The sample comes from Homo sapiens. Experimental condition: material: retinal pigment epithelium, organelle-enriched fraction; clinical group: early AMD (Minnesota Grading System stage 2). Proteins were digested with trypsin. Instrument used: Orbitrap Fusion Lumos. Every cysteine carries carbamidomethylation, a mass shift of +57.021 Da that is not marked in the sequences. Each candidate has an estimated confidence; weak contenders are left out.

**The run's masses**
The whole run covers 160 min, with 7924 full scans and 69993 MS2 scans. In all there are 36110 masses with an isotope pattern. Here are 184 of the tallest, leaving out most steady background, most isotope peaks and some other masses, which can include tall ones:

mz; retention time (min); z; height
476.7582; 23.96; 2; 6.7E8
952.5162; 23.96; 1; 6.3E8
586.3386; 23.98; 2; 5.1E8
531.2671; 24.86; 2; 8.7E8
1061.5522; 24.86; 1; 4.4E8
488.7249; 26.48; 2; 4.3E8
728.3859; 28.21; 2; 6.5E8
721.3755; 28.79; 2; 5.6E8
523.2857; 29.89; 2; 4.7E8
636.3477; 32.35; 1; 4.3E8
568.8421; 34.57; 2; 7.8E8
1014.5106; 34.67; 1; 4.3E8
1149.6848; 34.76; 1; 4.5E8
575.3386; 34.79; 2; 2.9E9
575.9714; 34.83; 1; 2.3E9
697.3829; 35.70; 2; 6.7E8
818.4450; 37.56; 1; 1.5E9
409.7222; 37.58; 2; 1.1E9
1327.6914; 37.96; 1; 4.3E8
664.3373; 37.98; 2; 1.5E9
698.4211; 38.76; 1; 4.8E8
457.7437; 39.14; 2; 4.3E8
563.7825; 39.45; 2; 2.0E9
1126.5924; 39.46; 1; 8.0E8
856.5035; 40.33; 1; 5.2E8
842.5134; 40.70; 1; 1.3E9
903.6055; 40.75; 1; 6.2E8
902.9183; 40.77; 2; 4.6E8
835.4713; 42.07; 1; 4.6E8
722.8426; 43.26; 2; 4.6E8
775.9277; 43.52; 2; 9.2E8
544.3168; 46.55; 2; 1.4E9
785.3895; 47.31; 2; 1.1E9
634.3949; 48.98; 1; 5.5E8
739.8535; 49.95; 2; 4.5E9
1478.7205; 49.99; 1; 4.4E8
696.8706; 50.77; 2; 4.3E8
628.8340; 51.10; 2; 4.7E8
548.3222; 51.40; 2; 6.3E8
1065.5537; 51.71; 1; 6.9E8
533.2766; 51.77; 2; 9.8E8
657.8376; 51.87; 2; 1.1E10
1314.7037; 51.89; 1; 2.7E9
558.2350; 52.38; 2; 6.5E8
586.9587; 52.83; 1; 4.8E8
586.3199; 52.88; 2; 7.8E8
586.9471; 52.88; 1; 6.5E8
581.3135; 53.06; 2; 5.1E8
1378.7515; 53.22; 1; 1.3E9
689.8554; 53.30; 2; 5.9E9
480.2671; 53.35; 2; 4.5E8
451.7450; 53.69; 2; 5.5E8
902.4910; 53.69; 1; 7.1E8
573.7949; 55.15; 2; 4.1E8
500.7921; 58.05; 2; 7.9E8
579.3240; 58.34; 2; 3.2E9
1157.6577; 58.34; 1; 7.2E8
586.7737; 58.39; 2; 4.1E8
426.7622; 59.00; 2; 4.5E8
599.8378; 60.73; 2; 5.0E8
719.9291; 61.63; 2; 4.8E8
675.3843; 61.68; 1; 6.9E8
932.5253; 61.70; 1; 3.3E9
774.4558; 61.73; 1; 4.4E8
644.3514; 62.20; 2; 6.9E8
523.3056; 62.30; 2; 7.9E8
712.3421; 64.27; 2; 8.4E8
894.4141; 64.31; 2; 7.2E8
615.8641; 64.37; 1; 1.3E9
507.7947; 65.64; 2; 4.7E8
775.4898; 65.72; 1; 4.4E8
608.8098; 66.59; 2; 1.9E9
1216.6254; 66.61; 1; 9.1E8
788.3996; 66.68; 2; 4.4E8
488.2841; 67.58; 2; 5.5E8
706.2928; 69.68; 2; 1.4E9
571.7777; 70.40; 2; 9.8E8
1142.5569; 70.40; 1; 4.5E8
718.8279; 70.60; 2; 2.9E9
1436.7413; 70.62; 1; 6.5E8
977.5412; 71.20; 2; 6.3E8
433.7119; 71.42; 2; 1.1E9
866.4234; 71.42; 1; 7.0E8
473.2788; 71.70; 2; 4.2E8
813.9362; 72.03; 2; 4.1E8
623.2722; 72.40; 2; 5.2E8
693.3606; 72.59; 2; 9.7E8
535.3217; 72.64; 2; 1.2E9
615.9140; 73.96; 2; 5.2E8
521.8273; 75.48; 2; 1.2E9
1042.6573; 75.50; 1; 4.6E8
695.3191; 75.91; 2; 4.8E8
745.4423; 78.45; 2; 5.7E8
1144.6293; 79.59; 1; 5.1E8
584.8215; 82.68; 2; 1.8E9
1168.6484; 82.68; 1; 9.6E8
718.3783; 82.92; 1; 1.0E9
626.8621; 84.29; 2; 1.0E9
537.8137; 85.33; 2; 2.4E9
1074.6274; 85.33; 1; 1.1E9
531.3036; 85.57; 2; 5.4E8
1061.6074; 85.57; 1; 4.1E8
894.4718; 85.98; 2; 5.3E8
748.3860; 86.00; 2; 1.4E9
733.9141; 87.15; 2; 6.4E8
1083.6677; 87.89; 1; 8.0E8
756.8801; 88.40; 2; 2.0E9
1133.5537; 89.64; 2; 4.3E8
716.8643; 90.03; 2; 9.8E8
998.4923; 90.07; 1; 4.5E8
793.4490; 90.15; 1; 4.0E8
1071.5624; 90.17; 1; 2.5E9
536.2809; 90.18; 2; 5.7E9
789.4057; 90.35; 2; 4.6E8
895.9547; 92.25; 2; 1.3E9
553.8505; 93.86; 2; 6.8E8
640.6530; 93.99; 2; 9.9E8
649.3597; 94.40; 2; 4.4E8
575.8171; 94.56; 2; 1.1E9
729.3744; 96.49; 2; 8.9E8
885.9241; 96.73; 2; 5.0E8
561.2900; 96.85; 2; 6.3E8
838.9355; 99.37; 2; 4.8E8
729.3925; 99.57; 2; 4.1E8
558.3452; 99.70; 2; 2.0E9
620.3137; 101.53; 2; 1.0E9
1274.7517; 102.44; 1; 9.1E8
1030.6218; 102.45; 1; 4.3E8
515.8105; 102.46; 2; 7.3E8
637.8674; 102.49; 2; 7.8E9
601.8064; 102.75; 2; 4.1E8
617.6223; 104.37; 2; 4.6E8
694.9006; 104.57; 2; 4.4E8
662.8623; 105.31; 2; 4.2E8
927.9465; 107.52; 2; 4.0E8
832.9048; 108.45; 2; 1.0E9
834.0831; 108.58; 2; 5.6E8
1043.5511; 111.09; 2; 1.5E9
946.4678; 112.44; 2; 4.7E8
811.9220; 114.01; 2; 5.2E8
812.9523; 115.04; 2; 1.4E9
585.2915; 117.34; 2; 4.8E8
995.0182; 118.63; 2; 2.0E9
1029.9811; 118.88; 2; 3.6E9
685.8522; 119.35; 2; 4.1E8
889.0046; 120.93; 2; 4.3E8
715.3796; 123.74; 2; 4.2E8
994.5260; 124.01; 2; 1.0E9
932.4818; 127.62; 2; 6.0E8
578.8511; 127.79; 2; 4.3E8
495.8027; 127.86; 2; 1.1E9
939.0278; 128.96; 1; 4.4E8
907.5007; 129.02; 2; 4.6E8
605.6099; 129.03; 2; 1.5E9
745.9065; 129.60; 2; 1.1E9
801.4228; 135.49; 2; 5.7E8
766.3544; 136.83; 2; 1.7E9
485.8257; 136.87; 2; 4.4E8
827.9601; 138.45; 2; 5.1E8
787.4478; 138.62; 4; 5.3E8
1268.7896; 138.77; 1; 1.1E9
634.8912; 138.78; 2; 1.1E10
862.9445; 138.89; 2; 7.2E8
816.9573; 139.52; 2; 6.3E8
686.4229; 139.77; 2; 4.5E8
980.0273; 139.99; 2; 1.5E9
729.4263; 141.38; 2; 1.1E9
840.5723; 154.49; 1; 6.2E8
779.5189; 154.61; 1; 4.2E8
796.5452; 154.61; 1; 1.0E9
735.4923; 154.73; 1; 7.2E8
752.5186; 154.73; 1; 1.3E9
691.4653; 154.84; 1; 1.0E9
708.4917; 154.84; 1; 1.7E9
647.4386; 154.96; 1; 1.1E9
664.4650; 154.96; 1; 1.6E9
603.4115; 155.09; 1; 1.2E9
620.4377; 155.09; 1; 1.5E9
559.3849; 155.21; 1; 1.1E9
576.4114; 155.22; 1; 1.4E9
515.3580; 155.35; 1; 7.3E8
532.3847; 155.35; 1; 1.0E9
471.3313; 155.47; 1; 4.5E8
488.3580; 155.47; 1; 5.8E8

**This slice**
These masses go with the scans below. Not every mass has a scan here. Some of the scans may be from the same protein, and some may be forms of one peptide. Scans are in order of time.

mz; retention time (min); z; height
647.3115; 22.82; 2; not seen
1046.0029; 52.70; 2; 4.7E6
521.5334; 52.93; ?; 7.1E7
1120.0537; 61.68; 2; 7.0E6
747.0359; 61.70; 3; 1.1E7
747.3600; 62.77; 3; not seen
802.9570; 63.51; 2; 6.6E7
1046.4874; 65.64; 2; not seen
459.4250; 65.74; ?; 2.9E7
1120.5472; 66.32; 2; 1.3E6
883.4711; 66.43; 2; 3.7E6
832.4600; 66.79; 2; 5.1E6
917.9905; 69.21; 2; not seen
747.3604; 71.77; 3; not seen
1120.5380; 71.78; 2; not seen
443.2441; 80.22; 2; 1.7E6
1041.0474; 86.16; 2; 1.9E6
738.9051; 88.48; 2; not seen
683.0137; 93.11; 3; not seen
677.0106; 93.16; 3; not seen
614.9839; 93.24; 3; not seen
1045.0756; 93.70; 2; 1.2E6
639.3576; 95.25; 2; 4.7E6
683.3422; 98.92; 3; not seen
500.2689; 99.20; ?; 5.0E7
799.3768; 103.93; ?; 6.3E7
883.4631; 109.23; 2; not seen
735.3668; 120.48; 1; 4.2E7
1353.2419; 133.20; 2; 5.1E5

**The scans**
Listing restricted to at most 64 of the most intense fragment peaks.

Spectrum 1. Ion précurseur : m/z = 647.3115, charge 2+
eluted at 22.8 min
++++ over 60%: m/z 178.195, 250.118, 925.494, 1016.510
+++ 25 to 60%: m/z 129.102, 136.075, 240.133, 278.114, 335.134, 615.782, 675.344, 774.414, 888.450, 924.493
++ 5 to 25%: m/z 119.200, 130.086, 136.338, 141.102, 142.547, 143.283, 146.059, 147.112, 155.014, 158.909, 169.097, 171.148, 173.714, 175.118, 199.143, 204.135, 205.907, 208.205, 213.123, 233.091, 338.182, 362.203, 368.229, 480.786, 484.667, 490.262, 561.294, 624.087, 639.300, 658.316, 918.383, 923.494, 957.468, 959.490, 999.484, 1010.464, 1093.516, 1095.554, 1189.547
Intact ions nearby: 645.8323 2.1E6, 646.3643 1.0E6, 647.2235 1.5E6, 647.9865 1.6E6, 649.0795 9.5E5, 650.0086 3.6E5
Peak assignments: y1 (147.112); y3 (362.203); y4 (490.262); y5 (561.294); y6 (675.344); y7 (774.414); y8 (888.450); y9 (959.490); y10 (1016.510); b2 (278.114); b3 (335.134); y1-H2O (129.102); y1-NH3 (130.086); y6-NH3 (658.316); y10-NH3 (999.484); a2 (250.118); Imm-Y (136.075)
Proposed peptide: NYGANVNAQSQK 0.99

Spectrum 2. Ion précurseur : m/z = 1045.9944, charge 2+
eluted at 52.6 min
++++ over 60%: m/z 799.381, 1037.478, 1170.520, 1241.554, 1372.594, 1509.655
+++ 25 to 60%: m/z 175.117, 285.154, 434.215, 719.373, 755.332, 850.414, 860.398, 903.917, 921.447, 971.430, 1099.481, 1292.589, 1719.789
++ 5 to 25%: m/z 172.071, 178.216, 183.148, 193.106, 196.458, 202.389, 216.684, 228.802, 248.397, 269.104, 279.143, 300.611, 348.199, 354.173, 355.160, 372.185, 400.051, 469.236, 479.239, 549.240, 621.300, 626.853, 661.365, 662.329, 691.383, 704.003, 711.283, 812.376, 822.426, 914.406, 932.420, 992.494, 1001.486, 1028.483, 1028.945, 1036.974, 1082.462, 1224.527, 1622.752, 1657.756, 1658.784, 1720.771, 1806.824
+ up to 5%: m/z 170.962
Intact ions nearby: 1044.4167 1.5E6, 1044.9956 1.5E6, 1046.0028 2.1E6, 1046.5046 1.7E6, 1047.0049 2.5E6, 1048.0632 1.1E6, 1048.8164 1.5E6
Peak assignments: y1 (175.117); y3 (434.215); y4 (549.240); y5 (662.329); y6 (799.381); y7 (914.406); y8 (971.430); y9 (1099.481); y10 (1170.520); y11 (1241.554); y12 (1372.594); y13 (1509.655); y13(2+) (755.332); y14 (1622.752); y15 (1719.789); y15(2+) (860.398); y16 (1806.824); y16(2+) (903.917); b2 (172.071); b3 (285.154); b4 (372.185); b5 (469.236); b7 (719.373); b8 (850.414); b9 (921.447); b10 (992.494); b13 (1292.589); b16 (1657.756); y9-NH3 (1082.462); y11-NH3 (1224.527); b4-H2O (354.173); b4-NH3 (355.160); a7 (691.383); a8 (822.426); parent-H2O(2+) (1036.974); parent-NH3(2+) (1037.478); int. HM (269.104); int. PIH (348.199); int. PIHM (479.239)
Proposed peptide: NGLSPIHMAAQGDHLDCVR 0.99

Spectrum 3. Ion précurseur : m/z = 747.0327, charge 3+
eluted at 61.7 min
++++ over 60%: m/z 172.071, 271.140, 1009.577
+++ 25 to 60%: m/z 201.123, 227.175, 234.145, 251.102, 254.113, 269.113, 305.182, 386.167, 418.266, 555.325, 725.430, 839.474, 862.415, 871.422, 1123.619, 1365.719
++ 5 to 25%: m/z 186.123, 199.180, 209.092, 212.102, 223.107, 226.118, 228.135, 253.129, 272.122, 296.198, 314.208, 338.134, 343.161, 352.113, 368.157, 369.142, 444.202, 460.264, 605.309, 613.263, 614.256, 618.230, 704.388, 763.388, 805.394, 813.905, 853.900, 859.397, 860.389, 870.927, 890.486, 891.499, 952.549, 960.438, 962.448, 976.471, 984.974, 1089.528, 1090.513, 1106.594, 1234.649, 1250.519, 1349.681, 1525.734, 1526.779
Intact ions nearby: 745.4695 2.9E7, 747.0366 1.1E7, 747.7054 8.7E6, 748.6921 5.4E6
Peak assignments: y2 (234.145); y3 (305.182); y4 (418.266); y5 (555.325); y7 (725.430); y8 (839.474); y9 (952.549); y10 (1009.577); y11 (1123.619); y13 (1365.719); y14(2+) (763.388); y15(2+) (813.905); y16(2+) (870.927); y18(2+) (984.974); b2 (172.071); b3 (271.140); b4 (386.167); y4-NH3(2+) (201.123); y11-NH3 (1106.594); y12-NH3 (1234.649); y15-NH3(2+) (805.394); y16-NH3(2+) (862.415); y18-NH3(2+) (976.471); b3-H2O (253.129); b3-NH3 (254.113); b4-H2O (368.157); b4-NH3 (369.142); int. IN (228.135); int. GVD (272.122); int. DIN (343.161); y16(2+) M+1 (871.422)
Proposed peptide: NGVDINTCNQNGLNGLHLASK 0.99

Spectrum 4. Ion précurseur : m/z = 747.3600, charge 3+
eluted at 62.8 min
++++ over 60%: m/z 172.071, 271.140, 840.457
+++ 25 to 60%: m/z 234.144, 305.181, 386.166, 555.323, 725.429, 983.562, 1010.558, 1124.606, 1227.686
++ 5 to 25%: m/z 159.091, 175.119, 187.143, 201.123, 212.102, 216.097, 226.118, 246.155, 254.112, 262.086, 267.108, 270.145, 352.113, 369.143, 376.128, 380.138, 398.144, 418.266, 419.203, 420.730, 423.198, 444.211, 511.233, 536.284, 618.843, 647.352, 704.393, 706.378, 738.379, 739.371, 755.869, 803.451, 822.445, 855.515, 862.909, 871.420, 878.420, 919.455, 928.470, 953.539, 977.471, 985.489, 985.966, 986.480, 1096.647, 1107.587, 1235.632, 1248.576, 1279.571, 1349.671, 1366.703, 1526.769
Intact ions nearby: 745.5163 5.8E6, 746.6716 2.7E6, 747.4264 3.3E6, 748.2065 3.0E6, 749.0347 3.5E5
Relative to scan 3, the neutral mass is about 0.98 Da heavier. Recurring here: that scan's b2, b3, b4, y2, y3, y4, y5 and y7. Shifted by that mass: scan 3's y8 to 840.457, y9 to 953.539, y10 to 1010.558, y11 to 1124.606, y13 to 1366.703.
Peak assignments: y2 (234.144); y3 (305.181); y4 (418.266); y5 (555.323); y7 (725.429); y8 (840.457); y8(2+) (420.730); y9 (953.539); y10 (1010.558); y11 (1124.606); y13 (1366.703); y16(2+) (871.420); b2 (172.071); b3 (271.140); b4 (386.166); y4-NH3(2+) (201.123); y8-H2O (822.445); y11-NH3 (1107.587); y12-NH3 (1235.632); y13-NH3 (1349.671); y16-NH3(2+) (862.909); b3-NH3 (254.112); b4-NH3 (369.143); int. NT (216.097); int. TC (262.086); int. NTC (376.128); int. N[Deamidated]GLH (423.198); int. DINT (444.211)
Proposed peptide: NGVDINTCNQNGLN[Deamidated]GLHLASK 0.99

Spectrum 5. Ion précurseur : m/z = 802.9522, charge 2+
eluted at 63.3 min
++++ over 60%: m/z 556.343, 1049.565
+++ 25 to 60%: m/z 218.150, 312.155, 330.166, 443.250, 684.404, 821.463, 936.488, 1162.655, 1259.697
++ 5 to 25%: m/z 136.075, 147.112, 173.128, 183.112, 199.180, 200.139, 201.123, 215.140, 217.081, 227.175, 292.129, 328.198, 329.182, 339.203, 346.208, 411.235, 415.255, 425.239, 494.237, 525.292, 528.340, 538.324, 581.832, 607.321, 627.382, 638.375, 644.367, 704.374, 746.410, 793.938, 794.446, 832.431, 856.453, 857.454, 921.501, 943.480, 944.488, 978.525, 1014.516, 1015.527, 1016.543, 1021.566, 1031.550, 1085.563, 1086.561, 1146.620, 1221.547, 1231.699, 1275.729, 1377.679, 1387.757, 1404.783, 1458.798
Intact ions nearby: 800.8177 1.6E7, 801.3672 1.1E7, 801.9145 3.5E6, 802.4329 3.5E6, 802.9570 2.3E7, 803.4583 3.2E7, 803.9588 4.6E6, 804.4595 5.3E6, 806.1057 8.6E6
Peak assignments: y1 (147.112); y2 (218.150); y3 (346.208); y6 (627.382); y7 (684.404); y8 (821.463); y8(2+) (411.235); y9 (936.488); y11 (1162.655); y11(2+) (581.832); y12(2+) (638.375); y13 (1404.783); y14(2+) (746.410); b2 (201.123); b3 (330.166); b4 (443.250); b8 (921.501); b9 (978.525); b10 (1049.565); b11 (1146.620); b12 (1259.697); b13 (1387.757); b14 (1458.798); y2-H2O (200.139); y3-H2O (328.198); y3-NH3 (329.182); b2-H2O (183.112); b3-H2O (312.155); b4-H2O (425.239); b5-H2O (538.324); b10-H2O (1031.550); a2 (173.128); a4 (415.255); a10 (1021.566); a12 (1231.699); parent-NH3(2+) (794.446); int. IL-CO (199.180); int. SE (217.081); int. IL (227.175); int. PIQ (339.203)
Proposed peptide: ISEILLDHGAPIQAK 0.99

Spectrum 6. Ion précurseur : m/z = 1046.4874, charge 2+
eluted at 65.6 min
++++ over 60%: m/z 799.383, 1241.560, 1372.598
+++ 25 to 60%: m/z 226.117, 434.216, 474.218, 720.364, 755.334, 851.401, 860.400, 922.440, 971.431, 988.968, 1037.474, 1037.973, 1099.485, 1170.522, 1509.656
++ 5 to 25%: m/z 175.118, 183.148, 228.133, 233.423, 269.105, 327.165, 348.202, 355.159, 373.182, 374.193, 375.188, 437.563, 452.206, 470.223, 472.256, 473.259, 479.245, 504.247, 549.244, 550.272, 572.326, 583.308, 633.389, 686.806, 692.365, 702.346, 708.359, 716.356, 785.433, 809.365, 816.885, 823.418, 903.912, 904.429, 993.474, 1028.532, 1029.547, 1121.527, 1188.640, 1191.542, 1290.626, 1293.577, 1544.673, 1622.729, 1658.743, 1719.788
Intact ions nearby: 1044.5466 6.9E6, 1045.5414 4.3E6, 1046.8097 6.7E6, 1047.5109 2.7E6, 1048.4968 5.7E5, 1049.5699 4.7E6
Relative to scan 2, this peptide measures about 0.99 Da heavier. Shared peaks include scan 2's y11, y12, y13, y13(2+), y14, y15, y15(2+) and y16(2+). Shifted by that mass: that scan's b5 to 470.223, b7 to 720.364, b8 to 851.401, b9 to 922.440, b10 to 993.474.
Peak assignments: y1 (175.118); y3 (434.216); y4 (549.244); y6 (799.383); y8 (971.431); y9 (1099.485); y10 (1170.522); y11 (1241.560); y12 (1372.598); y12(2+) (686.806); y13 (1509.656); y13(2+) (755.334); y14 (1622.729); y15 (1719.788); y15(2+) (860.400); y16(2+) (903.912); y18(2+) (988.968); b5 (470.223); b6 (583.308); b7 (720.364); b8 (851.401); b9 (922.440); b10 (993.474); b11 (1121.527); b13 (1293.577); b16 (1658.743); b4-H2O (355.159); b5-H2O (452.206); b7-H2O (702.346); b9-H2O (904.429); a7 (692.365); parent-H2O(2+) (1037.474); parent-NH3(2+) (1037.973); int. HM (269.105); int. PIH (348.202)
Proposed peptide: N[Deamidated]GLSPIHMAAQGDHLDCVR 0.99

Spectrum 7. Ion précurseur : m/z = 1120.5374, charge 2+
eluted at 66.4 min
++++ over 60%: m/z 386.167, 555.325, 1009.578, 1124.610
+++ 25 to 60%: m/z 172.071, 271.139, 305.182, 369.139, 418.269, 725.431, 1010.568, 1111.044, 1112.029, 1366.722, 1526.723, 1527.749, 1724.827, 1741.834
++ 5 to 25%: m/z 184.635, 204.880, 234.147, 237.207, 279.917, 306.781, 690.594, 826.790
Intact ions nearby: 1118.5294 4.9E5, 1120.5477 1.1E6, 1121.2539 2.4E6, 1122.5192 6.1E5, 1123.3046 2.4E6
Same neutral mass as scan 4, in a different charge state, but 4 min later. A modification may sit on another residue here, which would move the fragments between the two sites. Shared peaks include that scan's b4, y2, y3, y4, y5, y7, y11 and y13.
Peak assignments: y2 (234.147); y3 (305.182); y4 (418.269); y5 (555.325); y7 (725.431); y10 (1009.578); y11 (1124.610); y13 (1366.722); y14 (1526.723); y16 (1741.834); b2 (172.071); b3 (271.139); b4 (386.167); y16-NH3 (1724.827); b4-NH3 (369.139); parent-NH3(2+) (1112.029)
Proposed peptide: NGVDINTCNQN[Deamidated]GLNGLHLASK 0.80 or NGVDINTCNQNGLN[Deamidated]GLHLASK 0.15
The peaks do not settle the modification site.

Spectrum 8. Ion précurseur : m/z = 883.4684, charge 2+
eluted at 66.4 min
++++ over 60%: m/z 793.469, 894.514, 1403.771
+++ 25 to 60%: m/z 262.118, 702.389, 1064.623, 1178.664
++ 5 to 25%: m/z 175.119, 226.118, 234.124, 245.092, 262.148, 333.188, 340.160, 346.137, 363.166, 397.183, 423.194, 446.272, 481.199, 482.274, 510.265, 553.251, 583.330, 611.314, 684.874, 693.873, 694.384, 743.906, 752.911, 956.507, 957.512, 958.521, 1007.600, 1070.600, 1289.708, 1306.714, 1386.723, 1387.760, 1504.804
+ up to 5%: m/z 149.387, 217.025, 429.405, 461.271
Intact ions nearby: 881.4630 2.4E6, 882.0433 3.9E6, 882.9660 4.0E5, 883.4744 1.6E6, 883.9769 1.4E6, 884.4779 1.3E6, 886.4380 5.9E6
Peak assignments: y1 (175.119); y2 (262.148); y3 (333.188); y4 (446.272); y5 (583.330); y7 (793.469); y8 (894.514); y9 (1007.600); y10 (1064.623); y11 (1178.664); y12 (1306.714); y13 (1403.771); y13(2+) (702.389); b2 (262.118); b3 (363.166); b14 (1504.804); y12-NH3 (1289.708); y13-NH3(2+) (693.873); b2-NH3 (245.092); b3-NH3 (346.137); a2 (234.124); int. PQ (226.118); int. PQN (340.160); int. PQNG (397.183); int. PQNGI (510.265); int. PQNGIT (611.314)
Proposed peptide: NFTPQNGITPLHIASR 0.99

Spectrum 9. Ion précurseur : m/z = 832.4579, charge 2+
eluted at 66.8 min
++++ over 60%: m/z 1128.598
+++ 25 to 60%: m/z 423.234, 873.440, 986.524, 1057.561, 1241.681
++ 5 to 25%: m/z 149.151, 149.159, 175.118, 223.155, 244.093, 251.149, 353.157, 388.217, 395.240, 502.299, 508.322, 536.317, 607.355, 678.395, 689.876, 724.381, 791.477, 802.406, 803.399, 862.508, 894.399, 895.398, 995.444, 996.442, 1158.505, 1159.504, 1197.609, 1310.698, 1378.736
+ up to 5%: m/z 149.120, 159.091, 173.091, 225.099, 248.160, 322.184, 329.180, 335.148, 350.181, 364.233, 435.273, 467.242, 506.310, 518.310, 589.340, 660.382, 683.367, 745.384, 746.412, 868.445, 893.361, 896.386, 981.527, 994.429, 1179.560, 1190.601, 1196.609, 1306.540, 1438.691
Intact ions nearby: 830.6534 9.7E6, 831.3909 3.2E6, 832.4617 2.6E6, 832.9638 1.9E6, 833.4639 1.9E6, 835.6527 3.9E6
Peak assignments: y1 (175.118); y4 (502.299); y6 (745.384); y7 (802.406); y8 (873.440); y9 (986.524); y10 (1057.561); y11 (1128.598); y12 (1241.681); y13 (1378.736); y13(2+) (689.876); y14(2+) (746.412); b2 (173.091); b4 (423.234); b5 (536.317); b6 (607.355); b7 (678.395); b8 (791.477); b9 (862.508); b5-H2O (518.310); b6-H2O (589.340); b7-H2O (660.382); a4 (395.240); a5 (508.322); int. LH-CO (223.155); int. QD (244.093); int. LH (251.149); int. ALH (322.184); int. LHI (364.233); int. ALHI (435.273)
Proposed peptide: TALHIAALAGQDEVVR 0.99

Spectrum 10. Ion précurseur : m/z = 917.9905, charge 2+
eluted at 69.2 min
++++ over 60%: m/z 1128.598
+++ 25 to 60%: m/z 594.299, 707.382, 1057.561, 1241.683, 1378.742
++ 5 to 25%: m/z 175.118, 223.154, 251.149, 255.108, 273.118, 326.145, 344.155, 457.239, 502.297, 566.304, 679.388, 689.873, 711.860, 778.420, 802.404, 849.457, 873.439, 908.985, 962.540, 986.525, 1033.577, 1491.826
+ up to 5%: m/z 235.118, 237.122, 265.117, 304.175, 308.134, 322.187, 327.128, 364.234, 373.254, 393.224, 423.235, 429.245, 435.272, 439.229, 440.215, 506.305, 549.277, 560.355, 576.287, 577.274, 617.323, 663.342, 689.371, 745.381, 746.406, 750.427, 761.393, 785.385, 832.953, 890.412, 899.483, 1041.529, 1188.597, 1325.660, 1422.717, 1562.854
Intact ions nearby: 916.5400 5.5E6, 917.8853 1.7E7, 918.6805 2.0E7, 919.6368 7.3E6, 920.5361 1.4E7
Relative to scan 9, the neutral mass is about 171.07 Da heavier. Shared peaks include that scan's y7, y8, y9, y10, y11, y12, y13 and y13(2+). Shifted by that mass: scan 9's b2 to 344.155 (b4 here), b4 to 594.299 (b6 here), b5 to 707.382 (b7 here), b6 to 778.420 (b8 here), b7 to 849.457 (b9 here).
Peak assignments: y1 (175.118); y3 (373.254); y4 (502.297); y5 (617.323); y6 (745.381); y7 (802.404); y8 (873.439); y9 (986.525); y10 (1057.561); y11 (1128.598); y12 (1241.683); y13 (1378.742); y13(2+) (689.873); y14 (1491.826); y15 (1562.854); b3 (273.118); b4 (344.155); b5 (457.239); b6 (594.299); b7 (707.382); b8 (778.420); b9 (849.457); b10 (962.540); b11 (1033.577); y7-NH3 (785.385); b3-H2O (255.108); b4-H2O (326.145); b4-NH3 (327.128); b5-H2O (439.229); b5-NH3 (440.215); b6-H2O (576.287); b6-NH3 (577.274); b7-H2O (689.371); b8-NH3 (761.393); a5 (429.245); a6 (566.304); a7 (679.388); a8 (750.427); parent-H2O(2+) (908.985); int. LH-CO (223.154); int. LH (251.149); int. ALH (322.187); int. LHI (364.234); int. HIAA (393.224); int. TALH (423.235); int. ALHI (435.272)
Proposed peptide: GNTALHIAALAGQDEVVR 0.99

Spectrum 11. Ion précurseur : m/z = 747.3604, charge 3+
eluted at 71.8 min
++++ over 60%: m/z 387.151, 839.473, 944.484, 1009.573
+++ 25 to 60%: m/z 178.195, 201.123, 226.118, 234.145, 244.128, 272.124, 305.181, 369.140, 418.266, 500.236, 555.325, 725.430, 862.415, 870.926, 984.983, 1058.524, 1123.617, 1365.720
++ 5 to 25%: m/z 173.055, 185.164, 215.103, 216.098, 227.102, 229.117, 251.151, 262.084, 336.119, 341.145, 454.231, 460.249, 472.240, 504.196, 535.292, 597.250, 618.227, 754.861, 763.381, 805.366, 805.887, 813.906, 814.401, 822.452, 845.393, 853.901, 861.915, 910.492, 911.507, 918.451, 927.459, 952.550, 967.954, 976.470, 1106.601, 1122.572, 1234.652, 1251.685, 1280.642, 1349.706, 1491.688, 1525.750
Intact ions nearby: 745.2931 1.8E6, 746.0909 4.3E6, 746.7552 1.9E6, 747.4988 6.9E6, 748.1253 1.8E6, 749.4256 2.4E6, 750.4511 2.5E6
The same precursor as scan 4, but 9 min later. A modification may sit on another residue here, which would move the fragments between the two sites. The peaks in common include that scan's y2, y3, y4, y5 and y7.
Peak assignments: y2 (234.145); y3 (305.181); y4 (418.266); y5 (555.325); y7 (725.430); y8 (839.473); y9 (952.550); y10 (1009.573); y11 (1123.617); y12 (1251.685); y13 (1365.720); y14 (1525.750); y14(2+) (763.381); y15(2+) (813.906); y16(2+) (870.926); y17(2+) (927.459); y18(2+) (984.983); b2 (173.055); b3 (272.124); b4 (387.151); b5 (500.236); y4-NH3(2+) (201.123); y8-NH3 (822.452); y11-NH3 (1106.601); y12-NH3 (1234.652); y14-NH3(2+) (754.861); y16-H2O(2+) (861.915); y16-NH3(2+) (862.415); y17-H2O(2+) (918.451); y18-NH3(2+) (976.470); b4-H2O (369.140); b6-NH3 (597.250); a3 (244.128); a5 (472.240); int. VD (215.103); int. NT (216.098); int. DI (229.117); int. LH (251.151); int. TC (262.084); y15(2+) M+1 (814.401)
Proposed peptide: N[Deamidated]GVDINTCNQNGLNGLHLASK 0.95

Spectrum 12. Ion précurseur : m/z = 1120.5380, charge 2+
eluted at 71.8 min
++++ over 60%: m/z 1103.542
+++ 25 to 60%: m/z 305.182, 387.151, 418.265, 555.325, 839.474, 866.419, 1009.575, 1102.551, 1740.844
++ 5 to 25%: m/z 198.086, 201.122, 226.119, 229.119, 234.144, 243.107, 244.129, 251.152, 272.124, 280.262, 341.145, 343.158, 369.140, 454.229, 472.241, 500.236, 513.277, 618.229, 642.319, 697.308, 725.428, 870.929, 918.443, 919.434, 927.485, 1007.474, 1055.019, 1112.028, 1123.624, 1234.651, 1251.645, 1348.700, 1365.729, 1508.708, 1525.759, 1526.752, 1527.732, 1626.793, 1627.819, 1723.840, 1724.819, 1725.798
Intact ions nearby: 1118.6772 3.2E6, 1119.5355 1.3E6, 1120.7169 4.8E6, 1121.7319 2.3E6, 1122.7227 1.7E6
The same neutral mass as scan 11, in a different charge state and at about the same time. Shared peaks include that scan's y5, y7, y8, y10, y11, y13, y14 and y16(2+).
Peak assignments: y2 (234.144); y3 (305.182); y4 (418.265); y5 (555.325); y7 (725.428); y8 (839.474); y10 (1009.575); y11 (1123.624); y13 (1365.729); y14 (1525.759); y15 (1626.793); y16 (1740.844); y16(2+) (870.929); b3 (272.124); b4 (387.151); b5 (500.236); y12-NH3 (1234.651); y13-NH3 (1348.700); y14-NH3 (1508.708); y16-NH3 (1723.840); b4-H2O (369.140); b7-H2O (697.308); a3 (244.129); a5 (472.241); parent-NH3(2+) (1112.028); int. DI-CO (201.122); int. DI (229.119); int. NQ (243.107); int. LH (251.152); int. DIN (343.158); y14 M+1 (1526.752)
Proposed peptide: N[Deamidated]GVDINTCNQNGLNGLHLASK 0.95

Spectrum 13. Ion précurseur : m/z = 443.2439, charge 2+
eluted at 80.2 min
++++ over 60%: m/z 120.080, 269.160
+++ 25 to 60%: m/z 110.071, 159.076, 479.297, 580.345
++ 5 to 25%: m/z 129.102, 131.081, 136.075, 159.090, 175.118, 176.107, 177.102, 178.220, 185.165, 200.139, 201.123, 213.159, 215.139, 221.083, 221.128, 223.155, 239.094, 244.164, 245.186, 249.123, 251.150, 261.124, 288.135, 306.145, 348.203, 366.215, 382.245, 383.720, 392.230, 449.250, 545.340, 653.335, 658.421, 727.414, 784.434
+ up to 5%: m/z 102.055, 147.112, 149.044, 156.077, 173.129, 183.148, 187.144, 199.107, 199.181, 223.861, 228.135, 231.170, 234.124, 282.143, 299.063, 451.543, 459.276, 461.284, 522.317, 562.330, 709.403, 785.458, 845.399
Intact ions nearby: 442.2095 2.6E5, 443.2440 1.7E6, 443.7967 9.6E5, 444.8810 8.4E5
Peak assignments: y2 (269.160); y3 (382.245); y4 (479.297); y5 (580.345); y6 (727.414); y7 (784.434); b2 (159.076); b3 (306.145); y2-H2O (251.150); y4-H2O (461.284); y5-H2O (562.330); y6-H2O (709.403); y7-H2O(2+) (383.720); b3-H2O (288.135); a2 (131.081); int. TP (199.107); int. FT-CO (221.128); int. FT (249.123); int. PLH (348.203); int. TPLH (449.250); Imm-H (110.071); Imm-F (120.080)
Proposed peptide: TGFTPLHI 0.99

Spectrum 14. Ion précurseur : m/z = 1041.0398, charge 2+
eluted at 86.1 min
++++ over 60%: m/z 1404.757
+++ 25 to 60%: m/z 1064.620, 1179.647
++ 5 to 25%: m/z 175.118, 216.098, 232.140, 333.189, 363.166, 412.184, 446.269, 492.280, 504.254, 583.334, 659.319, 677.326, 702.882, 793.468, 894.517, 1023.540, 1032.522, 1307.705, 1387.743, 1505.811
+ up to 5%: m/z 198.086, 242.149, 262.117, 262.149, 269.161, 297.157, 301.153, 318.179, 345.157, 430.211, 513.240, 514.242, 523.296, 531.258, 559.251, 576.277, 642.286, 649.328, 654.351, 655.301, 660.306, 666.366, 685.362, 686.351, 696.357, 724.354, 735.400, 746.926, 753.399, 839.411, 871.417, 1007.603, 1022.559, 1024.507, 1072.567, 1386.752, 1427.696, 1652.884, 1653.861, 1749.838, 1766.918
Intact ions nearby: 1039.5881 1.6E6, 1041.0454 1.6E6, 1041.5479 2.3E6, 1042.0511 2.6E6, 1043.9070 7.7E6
Relative to scan 8, the neutral mass is about 315.14 Da heavier. Recurring here: scan 8's y2, y3, y4, y5, y7, y8, y9 and y10.
Peak assignments: y1 (175.118); y2 (262.149); y3 (333.189); y4 (446.269); y5 (583.334); y7 (793.468); y8 (894.517); y9 (1007.603); y10 (1064.620); y11 (1179.647); y12 (1307.705); y12(2+) (654.351); y13 (1404.757); y13(2+) (702.882); y14 (1505.811); y14(2+) (753.399); y15 (1652.884); y16 (1766.918); b3 (216.098); b6 (576.277); b7 (677.326); y13-H2O (1386.752); y13-NH3 (1387.743); b3-H2O (198.086); b4-H2O (297.157); b5-NH3 (412.184); b6-NH3 (559.251); b7-H2O (659.319); b7-NH3 (660.306); a7 (649.328); parent-NH3(2+) (1032.522); int. NF (262.117); int. SVN (301.153); int. NFT-H2O (345.157); int. NFT (363.166)
Proposed peptide: GASVNFTPQN[Deamidated]GITPLHIASR 0.99

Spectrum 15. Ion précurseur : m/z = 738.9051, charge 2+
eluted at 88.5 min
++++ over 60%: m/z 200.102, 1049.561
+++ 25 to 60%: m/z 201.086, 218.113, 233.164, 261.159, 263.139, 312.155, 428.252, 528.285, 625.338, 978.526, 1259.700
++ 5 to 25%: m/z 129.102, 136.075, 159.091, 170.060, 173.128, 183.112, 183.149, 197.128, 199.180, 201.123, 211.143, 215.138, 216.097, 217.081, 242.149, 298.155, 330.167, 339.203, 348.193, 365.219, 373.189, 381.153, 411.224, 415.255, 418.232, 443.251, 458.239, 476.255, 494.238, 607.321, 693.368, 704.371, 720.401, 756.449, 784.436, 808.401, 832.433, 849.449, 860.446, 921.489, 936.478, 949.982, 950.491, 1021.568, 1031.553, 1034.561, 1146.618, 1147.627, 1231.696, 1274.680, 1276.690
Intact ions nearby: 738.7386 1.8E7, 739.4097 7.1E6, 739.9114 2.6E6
Compared with scan 5, the neutral mass is about 128.09 Da lighter. The peaks in common include that scan's b2, b3, b4, b9, b10, b11 and b12. Shifted by that mass: that scan's y3 to 218.113 (y2 here), y8 to 693.368 (y7 here), y9 to 808.401 (y8 here), y11 to 1034.561 (y10 here), y13 to 1276.690 (y12 here).
Peak assignments: y2 (218.113); y4 (428.252); y7 (693.368); y8 (808.401); y10 (1034.561); y12 (1276.690); b2 (201.123); b3 (330.167); b4 (443.251); b7 (784.436); b9 (978.526); b10 (1049.561); b11 (1146.618); b12 (1259.700); y2-H2O (200.102); y2-NH3 (201.086); y4-NH3 (411.224); b2-H2O (183.112); b3-H2O (312.155); b10-H2O (1031.553); a2 (173.128); a4 (415.255); a7 (756.449); a10 (1021.568); int. PI-CO (183.149); int. PI (211.143); int. SE (217.081); int. IQ (242.149); int. PIQ (339.203); int. DHGA (381.153); b11 M+1 (1147.627)
Proposed peptide: ISEILLDHGAPIQA 0.99

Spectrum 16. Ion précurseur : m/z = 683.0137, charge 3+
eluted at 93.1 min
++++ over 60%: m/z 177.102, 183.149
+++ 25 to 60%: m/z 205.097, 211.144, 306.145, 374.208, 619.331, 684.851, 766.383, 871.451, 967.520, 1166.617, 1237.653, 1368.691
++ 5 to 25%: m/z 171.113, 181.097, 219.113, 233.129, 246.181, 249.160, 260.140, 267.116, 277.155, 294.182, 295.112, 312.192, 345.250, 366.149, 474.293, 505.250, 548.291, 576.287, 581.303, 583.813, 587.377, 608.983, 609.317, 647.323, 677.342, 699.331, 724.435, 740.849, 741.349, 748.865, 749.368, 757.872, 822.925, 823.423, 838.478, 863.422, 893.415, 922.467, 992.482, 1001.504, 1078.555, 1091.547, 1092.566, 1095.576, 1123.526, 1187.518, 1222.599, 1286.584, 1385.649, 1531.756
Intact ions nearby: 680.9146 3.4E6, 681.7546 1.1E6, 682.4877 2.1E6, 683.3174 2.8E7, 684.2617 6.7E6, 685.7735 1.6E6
Peak assignments: y2 (246.181); y3 (345.250); y4 (474.293); y5 (587.377); y6 (724.435); y7 (838.478); y8 (967.520); y9 (1095.576); y9(2+) (548.291); y10 (1166.617); y10(2+) (583.813); y11 (1237.653); y11(2+) (619.331); y12 (1368.691); y12(2+) (684.851); y13 (1531.756); y13(2+) (766.383); y14(2+) (822.925); y15(2+) (871.451); y15(3+) (581.303); b2 (205.097); b3 (306.145); y9-NH3 (1078.555); y13-NH3(2+) (757.872); a2 (177.102); parent-NH3(3+) (677.342); int. PL-CO (183.149); int. PL (211.144); int. LY-CO (249.160); int. YM-CO (267.116); int. LY (277.155); int. TPL-H2O (294.182); int. YM (295.112); int. TPL (312.192); int. YMA (366.149); int. PLY (374.208); int. PLYM (505.250); int. PLYMA (576.287); int. PLYMAA (647.323); y14(2+) M+1 (823.423)
Proposed peptide: GFTPLYMAAQENHLEVVK 0.99

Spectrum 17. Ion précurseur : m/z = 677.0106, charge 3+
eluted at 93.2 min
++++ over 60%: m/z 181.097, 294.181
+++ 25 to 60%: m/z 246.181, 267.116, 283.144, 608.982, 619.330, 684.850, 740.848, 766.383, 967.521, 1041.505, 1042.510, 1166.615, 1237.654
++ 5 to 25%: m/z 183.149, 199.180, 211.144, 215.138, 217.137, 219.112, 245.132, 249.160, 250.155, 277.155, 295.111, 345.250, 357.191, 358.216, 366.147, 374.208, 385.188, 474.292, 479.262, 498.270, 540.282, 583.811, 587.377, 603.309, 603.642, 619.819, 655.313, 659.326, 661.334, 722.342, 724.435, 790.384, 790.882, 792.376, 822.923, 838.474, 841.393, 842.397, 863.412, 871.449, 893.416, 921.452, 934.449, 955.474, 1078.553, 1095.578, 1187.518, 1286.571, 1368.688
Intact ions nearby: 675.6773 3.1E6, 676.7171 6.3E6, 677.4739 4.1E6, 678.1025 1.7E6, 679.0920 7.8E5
Compared with scan 16, this peptide measures about 18.01 Da lighter. Shared peaks include that scan's y10(2+), y11, y11(2+), y12, y12(2+), y13(2+), y14(2+) and y15(2+).
Peak assignments: y2 (246.181); y3 (345.250); y4 (474.292); y5 (587.377); y6 (724.435); y7 (838.474); y8 (967.521); y9 (1095.578); y10 (1166.615); y10(2+) (583.811); y11 (1237.654); y11(2+) (619.330); y12 (1368.688); y12(2+) (684.850); y13(2+) (766.383); y14(2+) (822.923); y15(2+) (871.449); y16(3+) (608.982); b4 (385.188); b5 (498.270); b6 (661.334); b7 (792.376); b8 (863.412); b9 (934.449); y9-NH3 (1078.553); a4 (357.191); int. T[Dehydrated]PL (294.181); int. YMA (366.147); int. PLY (374.208); int. HLEV (479.262)
Proposed peptide: GFT[Dehydrated]PLYMAAQENHLEVVK 0.85

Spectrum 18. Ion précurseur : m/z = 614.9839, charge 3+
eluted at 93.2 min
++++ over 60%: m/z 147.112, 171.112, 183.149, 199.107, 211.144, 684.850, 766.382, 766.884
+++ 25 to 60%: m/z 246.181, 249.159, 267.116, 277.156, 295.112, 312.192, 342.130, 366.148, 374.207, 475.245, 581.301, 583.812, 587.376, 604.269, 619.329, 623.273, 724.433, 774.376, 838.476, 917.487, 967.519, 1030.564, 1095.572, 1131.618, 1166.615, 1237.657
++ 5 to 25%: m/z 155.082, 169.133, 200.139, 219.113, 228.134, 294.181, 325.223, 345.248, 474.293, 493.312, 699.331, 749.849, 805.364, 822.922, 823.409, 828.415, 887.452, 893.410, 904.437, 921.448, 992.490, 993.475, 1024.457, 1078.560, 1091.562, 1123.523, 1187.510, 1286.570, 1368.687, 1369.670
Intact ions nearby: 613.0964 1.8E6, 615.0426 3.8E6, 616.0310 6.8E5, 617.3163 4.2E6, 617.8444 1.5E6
Against scan 16, the neutral mass is about 204.09 Da lighter. Shared peaks include that scan's y10(2+), y11, y11(2+), y12, y12(2+), y13(2+), y14(2+) and y15(3+).
Peak assignments: y1 (147.112); y2 (246.181); y3 (345.248); y4 (474.293); y5 (587.376); y6 (724.433); y7 (838.476); y8 (967.519); y9 (1095.572); y10 (1166.615); y10(2+) (583.812); y11 (1237.657); y11(2+) (619.329); y12 (1368.687); y12(2+) (684.850); y13(2+) (766.382); y14(2+) (822.922); y15(3+) (581.301); b2 (199.107); b3 (312.192); b13(2+) (749.849); y9-NH3 (1078.560); b3-H2O (294.181); a2 (171.112); int. PL-CO (183.149); int. PL (211.144); int. LY-CO (249.159); int. YM-CO (267.116); int. LY (277.156); int. YM (295.112); int. YMA (366.148); int. PLY (374.207); y13(2+) M+1 (766.884)
Proposed peptide: TPLYMAAQENHLEVVK 0.99

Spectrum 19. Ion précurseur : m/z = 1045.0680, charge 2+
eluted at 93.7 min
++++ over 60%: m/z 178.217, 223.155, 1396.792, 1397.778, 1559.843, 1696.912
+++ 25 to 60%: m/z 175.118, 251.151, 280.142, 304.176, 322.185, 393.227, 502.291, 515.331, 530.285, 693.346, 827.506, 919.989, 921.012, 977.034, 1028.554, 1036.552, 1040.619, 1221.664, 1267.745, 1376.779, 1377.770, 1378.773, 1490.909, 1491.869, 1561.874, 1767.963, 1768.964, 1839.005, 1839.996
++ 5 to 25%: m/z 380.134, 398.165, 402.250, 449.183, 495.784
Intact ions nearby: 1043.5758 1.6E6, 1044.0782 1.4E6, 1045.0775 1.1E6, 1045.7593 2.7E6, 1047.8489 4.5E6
Peak assignments: y1 (175.118); y3 (402.250); y4 (515.331); y7 (827.506); y9 (1040.619); y11 (1267.745); y12 (1396.792); y13 (1559.843); y14 (1696.912); y15 (1767.963); y16 (1839.005); y16(2+) (919.989); b2 (251.151); b3 (322.185); b4 (393.227); b5 (530.285); b6 (693.346); y12-H2O (1378.773); b3-H2O (304.176); a2 (223.155); a5 (502.291); parent-NH3(2+) (1036.552); int. AAH (280.142); y15 M+1 (1768.964); y16 M+1 (1839.996)
Proposed peptide: HIAAHYENLNVAQLLLNR 0.99

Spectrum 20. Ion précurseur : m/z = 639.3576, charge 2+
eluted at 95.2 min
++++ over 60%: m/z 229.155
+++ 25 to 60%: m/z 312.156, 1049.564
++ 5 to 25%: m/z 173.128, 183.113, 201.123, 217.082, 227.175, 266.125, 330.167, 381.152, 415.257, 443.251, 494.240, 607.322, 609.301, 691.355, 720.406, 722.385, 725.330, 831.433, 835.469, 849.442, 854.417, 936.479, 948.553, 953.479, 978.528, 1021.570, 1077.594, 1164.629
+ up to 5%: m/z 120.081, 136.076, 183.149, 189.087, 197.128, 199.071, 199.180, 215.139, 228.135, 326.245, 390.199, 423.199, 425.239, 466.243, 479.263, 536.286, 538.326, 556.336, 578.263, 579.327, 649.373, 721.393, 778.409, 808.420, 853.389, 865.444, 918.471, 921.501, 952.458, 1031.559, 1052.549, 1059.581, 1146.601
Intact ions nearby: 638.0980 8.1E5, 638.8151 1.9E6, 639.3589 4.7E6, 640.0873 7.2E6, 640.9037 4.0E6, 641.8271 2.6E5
Relative to scan 15, the neutral mass is about 199.09 Da lighter. Shared peaks include scan 15's b2, b3, b4, b9 and b10. Shifted by that mass: scan 15's y4 to 229.155 (y2 here), y8 to 609.301 (y6 here), y10 to 835.469 (y8 here), y12 to 1077.594 (y10 here).
Peak assignments: y2 (229.155); y6 (609.301); y7 (722.385); y8 (835.469); y9 (948.553); y10 (1077.594); y11 (1164.629); b2 (201.123); b3 (330.167); b4 (443.251); b5 (556.336); b8 (921.501); b9 (978.528); b10 (1049.564); y10-H2O (1059.581); b2-H2O (183.113); b3-H2O (312.156); b4-H2O (425.239); b5-H2O (538.326); b10-H2O (1031.559); a2 (173.128); a4 (415.257); a10 (1021.570); int. SE-CO (189.087); int. SE-H2O (199.071); int. IL-CO (199.180); int. SE (217.082); int. IL (227.175); int. HGA (266.125); int. DHGA (381.152); int. LDHG (423.199); int. LLDH (479.263)
Proposed peptide: ISEILLDHGAPI 0.99

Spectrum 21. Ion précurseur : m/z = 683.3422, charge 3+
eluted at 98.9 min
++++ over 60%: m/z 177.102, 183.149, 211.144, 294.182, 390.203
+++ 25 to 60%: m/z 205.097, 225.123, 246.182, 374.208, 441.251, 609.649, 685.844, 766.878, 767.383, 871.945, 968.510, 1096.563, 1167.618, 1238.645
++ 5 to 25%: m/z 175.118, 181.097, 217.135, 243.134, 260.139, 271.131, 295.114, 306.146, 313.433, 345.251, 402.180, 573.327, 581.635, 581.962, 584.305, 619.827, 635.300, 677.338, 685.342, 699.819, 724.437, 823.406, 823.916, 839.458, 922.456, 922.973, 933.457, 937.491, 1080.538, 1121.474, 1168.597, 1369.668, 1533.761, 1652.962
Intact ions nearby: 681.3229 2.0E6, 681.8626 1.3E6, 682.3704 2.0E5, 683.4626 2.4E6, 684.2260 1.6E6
Relative to scan 16, this peptide measures about 0.99 Da heavier. Recurring here: that scan's b2, b3, y2, y3 and y6. Moved by the same mass, divided by the ion's charge: that scan's y7 to 839.458, y8 to 968.510, y9 to 1096.563, y10 to 1167.618, y10(2+) to 584.305.
Peak assignments: y2 (246.182); y3 (345.251); y6 (724.437); y7 (839.458); y8 (968.510); y9 (1096.563); y10 (1167.618); y10(2+) (584.305); y11 (1238.645); y11(2+) (619.827); y12 (1369.668); y12(2+) (685.342); y13(2+) (766.878); y14(2+) (823.406); y15(2+) (871.945); y15(3+) (581.635); y16(2+) (922.456); b2 (205.097); b3 (306.146); b10 (1080.538); a2 (177.102); parent-H2O(3+) (677.338); int. PL-CO (183.149); int. PL (211.144); int. LE-H2O (225.123); int. LE (243.134); int. YM (295.114); int. PLY (374.208); int. MAAQ (402.180); y12(2+) M+1 (685.844); y13(2+) M+1 (767.383)
Proposed peptide: GFTPLYMAAQEN[Deamidated]HLEVVK 0.98

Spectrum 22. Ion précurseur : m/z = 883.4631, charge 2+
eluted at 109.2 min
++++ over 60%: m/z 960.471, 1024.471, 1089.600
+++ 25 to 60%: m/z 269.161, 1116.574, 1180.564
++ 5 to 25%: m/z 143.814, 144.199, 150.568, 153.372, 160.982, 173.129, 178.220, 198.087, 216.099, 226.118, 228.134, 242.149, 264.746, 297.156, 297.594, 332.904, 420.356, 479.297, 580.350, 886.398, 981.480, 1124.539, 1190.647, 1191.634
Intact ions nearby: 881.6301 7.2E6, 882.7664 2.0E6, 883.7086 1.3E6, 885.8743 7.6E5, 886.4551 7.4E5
Compared with scan 14, this peptide measures about 315.15 Da lighter. The peaks in common include that scan's b3. Moved by the same mass: scan 14's y13 to 1089.600 (y10 here), y14 to 1190.647 (y11 here).
Peak assignments: y2 (269.161); y4 (479.297); y5 (580.350); y10 (1089.600); y11 (1190.647); b3 (216.099); b3-H2O (198.087); b4-H2O (297.156)
Proposed peptide: GASVNFTPQNGITPLHI 0.90

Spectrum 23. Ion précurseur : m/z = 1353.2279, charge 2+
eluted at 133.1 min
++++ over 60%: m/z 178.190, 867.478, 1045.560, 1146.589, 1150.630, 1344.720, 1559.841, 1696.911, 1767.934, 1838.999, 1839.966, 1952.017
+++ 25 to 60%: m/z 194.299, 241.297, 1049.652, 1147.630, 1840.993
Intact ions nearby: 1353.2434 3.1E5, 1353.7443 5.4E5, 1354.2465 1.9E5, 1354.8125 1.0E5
Compared with scan 19, this peptide measures about 616.32 Da heavier. The peaks in common include that scan's y13, y14, y15 and y16. Shifted by that mass: that scan's b2 to 867.478 (b8 here), b5 to 1146.589 (b11 here).
Peak assignments: y13 (1559.841); y14 (1696.911); y15 (1767.934); y16 (1838.999); b8 (867.478); b11 (1146.589); parent-NH3(2+) (1344.720)
Proposed peptide: TGFTPLHIAAHYENLNVAQLLLNR 0.60

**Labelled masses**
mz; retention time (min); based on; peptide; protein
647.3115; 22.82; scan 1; NYGANVNAQSQK; ANK1
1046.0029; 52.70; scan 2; NGLSPIHMAAQGDHLDCVR; ANK1
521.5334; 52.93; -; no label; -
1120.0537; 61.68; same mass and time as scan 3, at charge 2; NGVDINTCNQNGLNGLHLASK; ANK1
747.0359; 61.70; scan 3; NGVDINTCNQNGLNGLHLASK; ANK1
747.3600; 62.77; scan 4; NGVDINTCNQNGLN[Deamidated]GLHLASK; ANK1
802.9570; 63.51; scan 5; ISEILLDHGAPIQAK; ANK1
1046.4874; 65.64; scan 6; N[Deamidated]GLSPIHMAAQGDHLDCVR; ANK1
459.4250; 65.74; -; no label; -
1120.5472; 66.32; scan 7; NGVDINTCNQN[Deamidated]GLNGLHLASK (site uncertain); ANK1
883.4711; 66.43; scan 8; NFTPQNGITPLHIASR; ANK1
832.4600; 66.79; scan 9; TALHIAALAGQDEVVR; ANK1
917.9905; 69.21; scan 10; GNTALHIAALAGQDEVVR; ANK1
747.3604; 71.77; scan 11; N[Deamidated]GVDINTCNQNGLNGLHLASK; ANK1
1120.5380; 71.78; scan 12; N[Deamidated]GVDINTCNQNGLNGLHLASK; ANK1
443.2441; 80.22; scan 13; TGFTPLHI; ANK1
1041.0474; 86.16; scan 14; GASVNFTPQN[Deamidated]GITPLHIASR; ANK1
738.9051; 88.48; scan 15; ISEILLDHGAPIQA; ANK1
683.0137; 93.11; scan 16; GFTPLYMAAQENHLEVVK; ANK1 (or a close relative)
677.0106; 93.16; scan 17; GFT[Dehydrated]PLYMAAQENHLEVVK; ANK1 (or a close relative)
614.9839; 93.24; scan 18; TPLYMAAQENHLEVVK; ANK1 (or a close relative)
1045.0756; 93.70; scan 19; HIAAHYENLNVAQLLLNR; ANK1
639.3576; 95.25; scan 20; ISEILLDHGAPI; ANK1
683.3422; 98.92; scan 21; GFTPLYMAAQEN[Deamidated]HLEVVK; ANK1 (or a close relative)
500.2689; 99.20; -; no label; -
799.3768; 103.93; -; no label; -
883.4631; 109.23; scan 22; GASVNFTPQNGITPLHI; ANK1
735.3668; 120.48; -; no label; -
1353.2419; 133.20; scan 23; TGFTPLHIAAHYENLNVAQLLLNR (uncertain); ANK1, if the peptide is right

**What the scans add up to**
- Scans 1, 2, 3, 4, 5, 6, 7, 8, 9, 10, 11, 12, 13, 14, 15, 16, 17, 18, 19, 20, 21 and 22: 15 peptides of Ankyrin-1 (ANK1, P16157). These scans cover residues 34-54, 78-95, 99-128, 205-248, 287-301 and 304-322 of its 1881 residues. 2 of the peptides could also come from a close relative. Scan 23 may belong here too.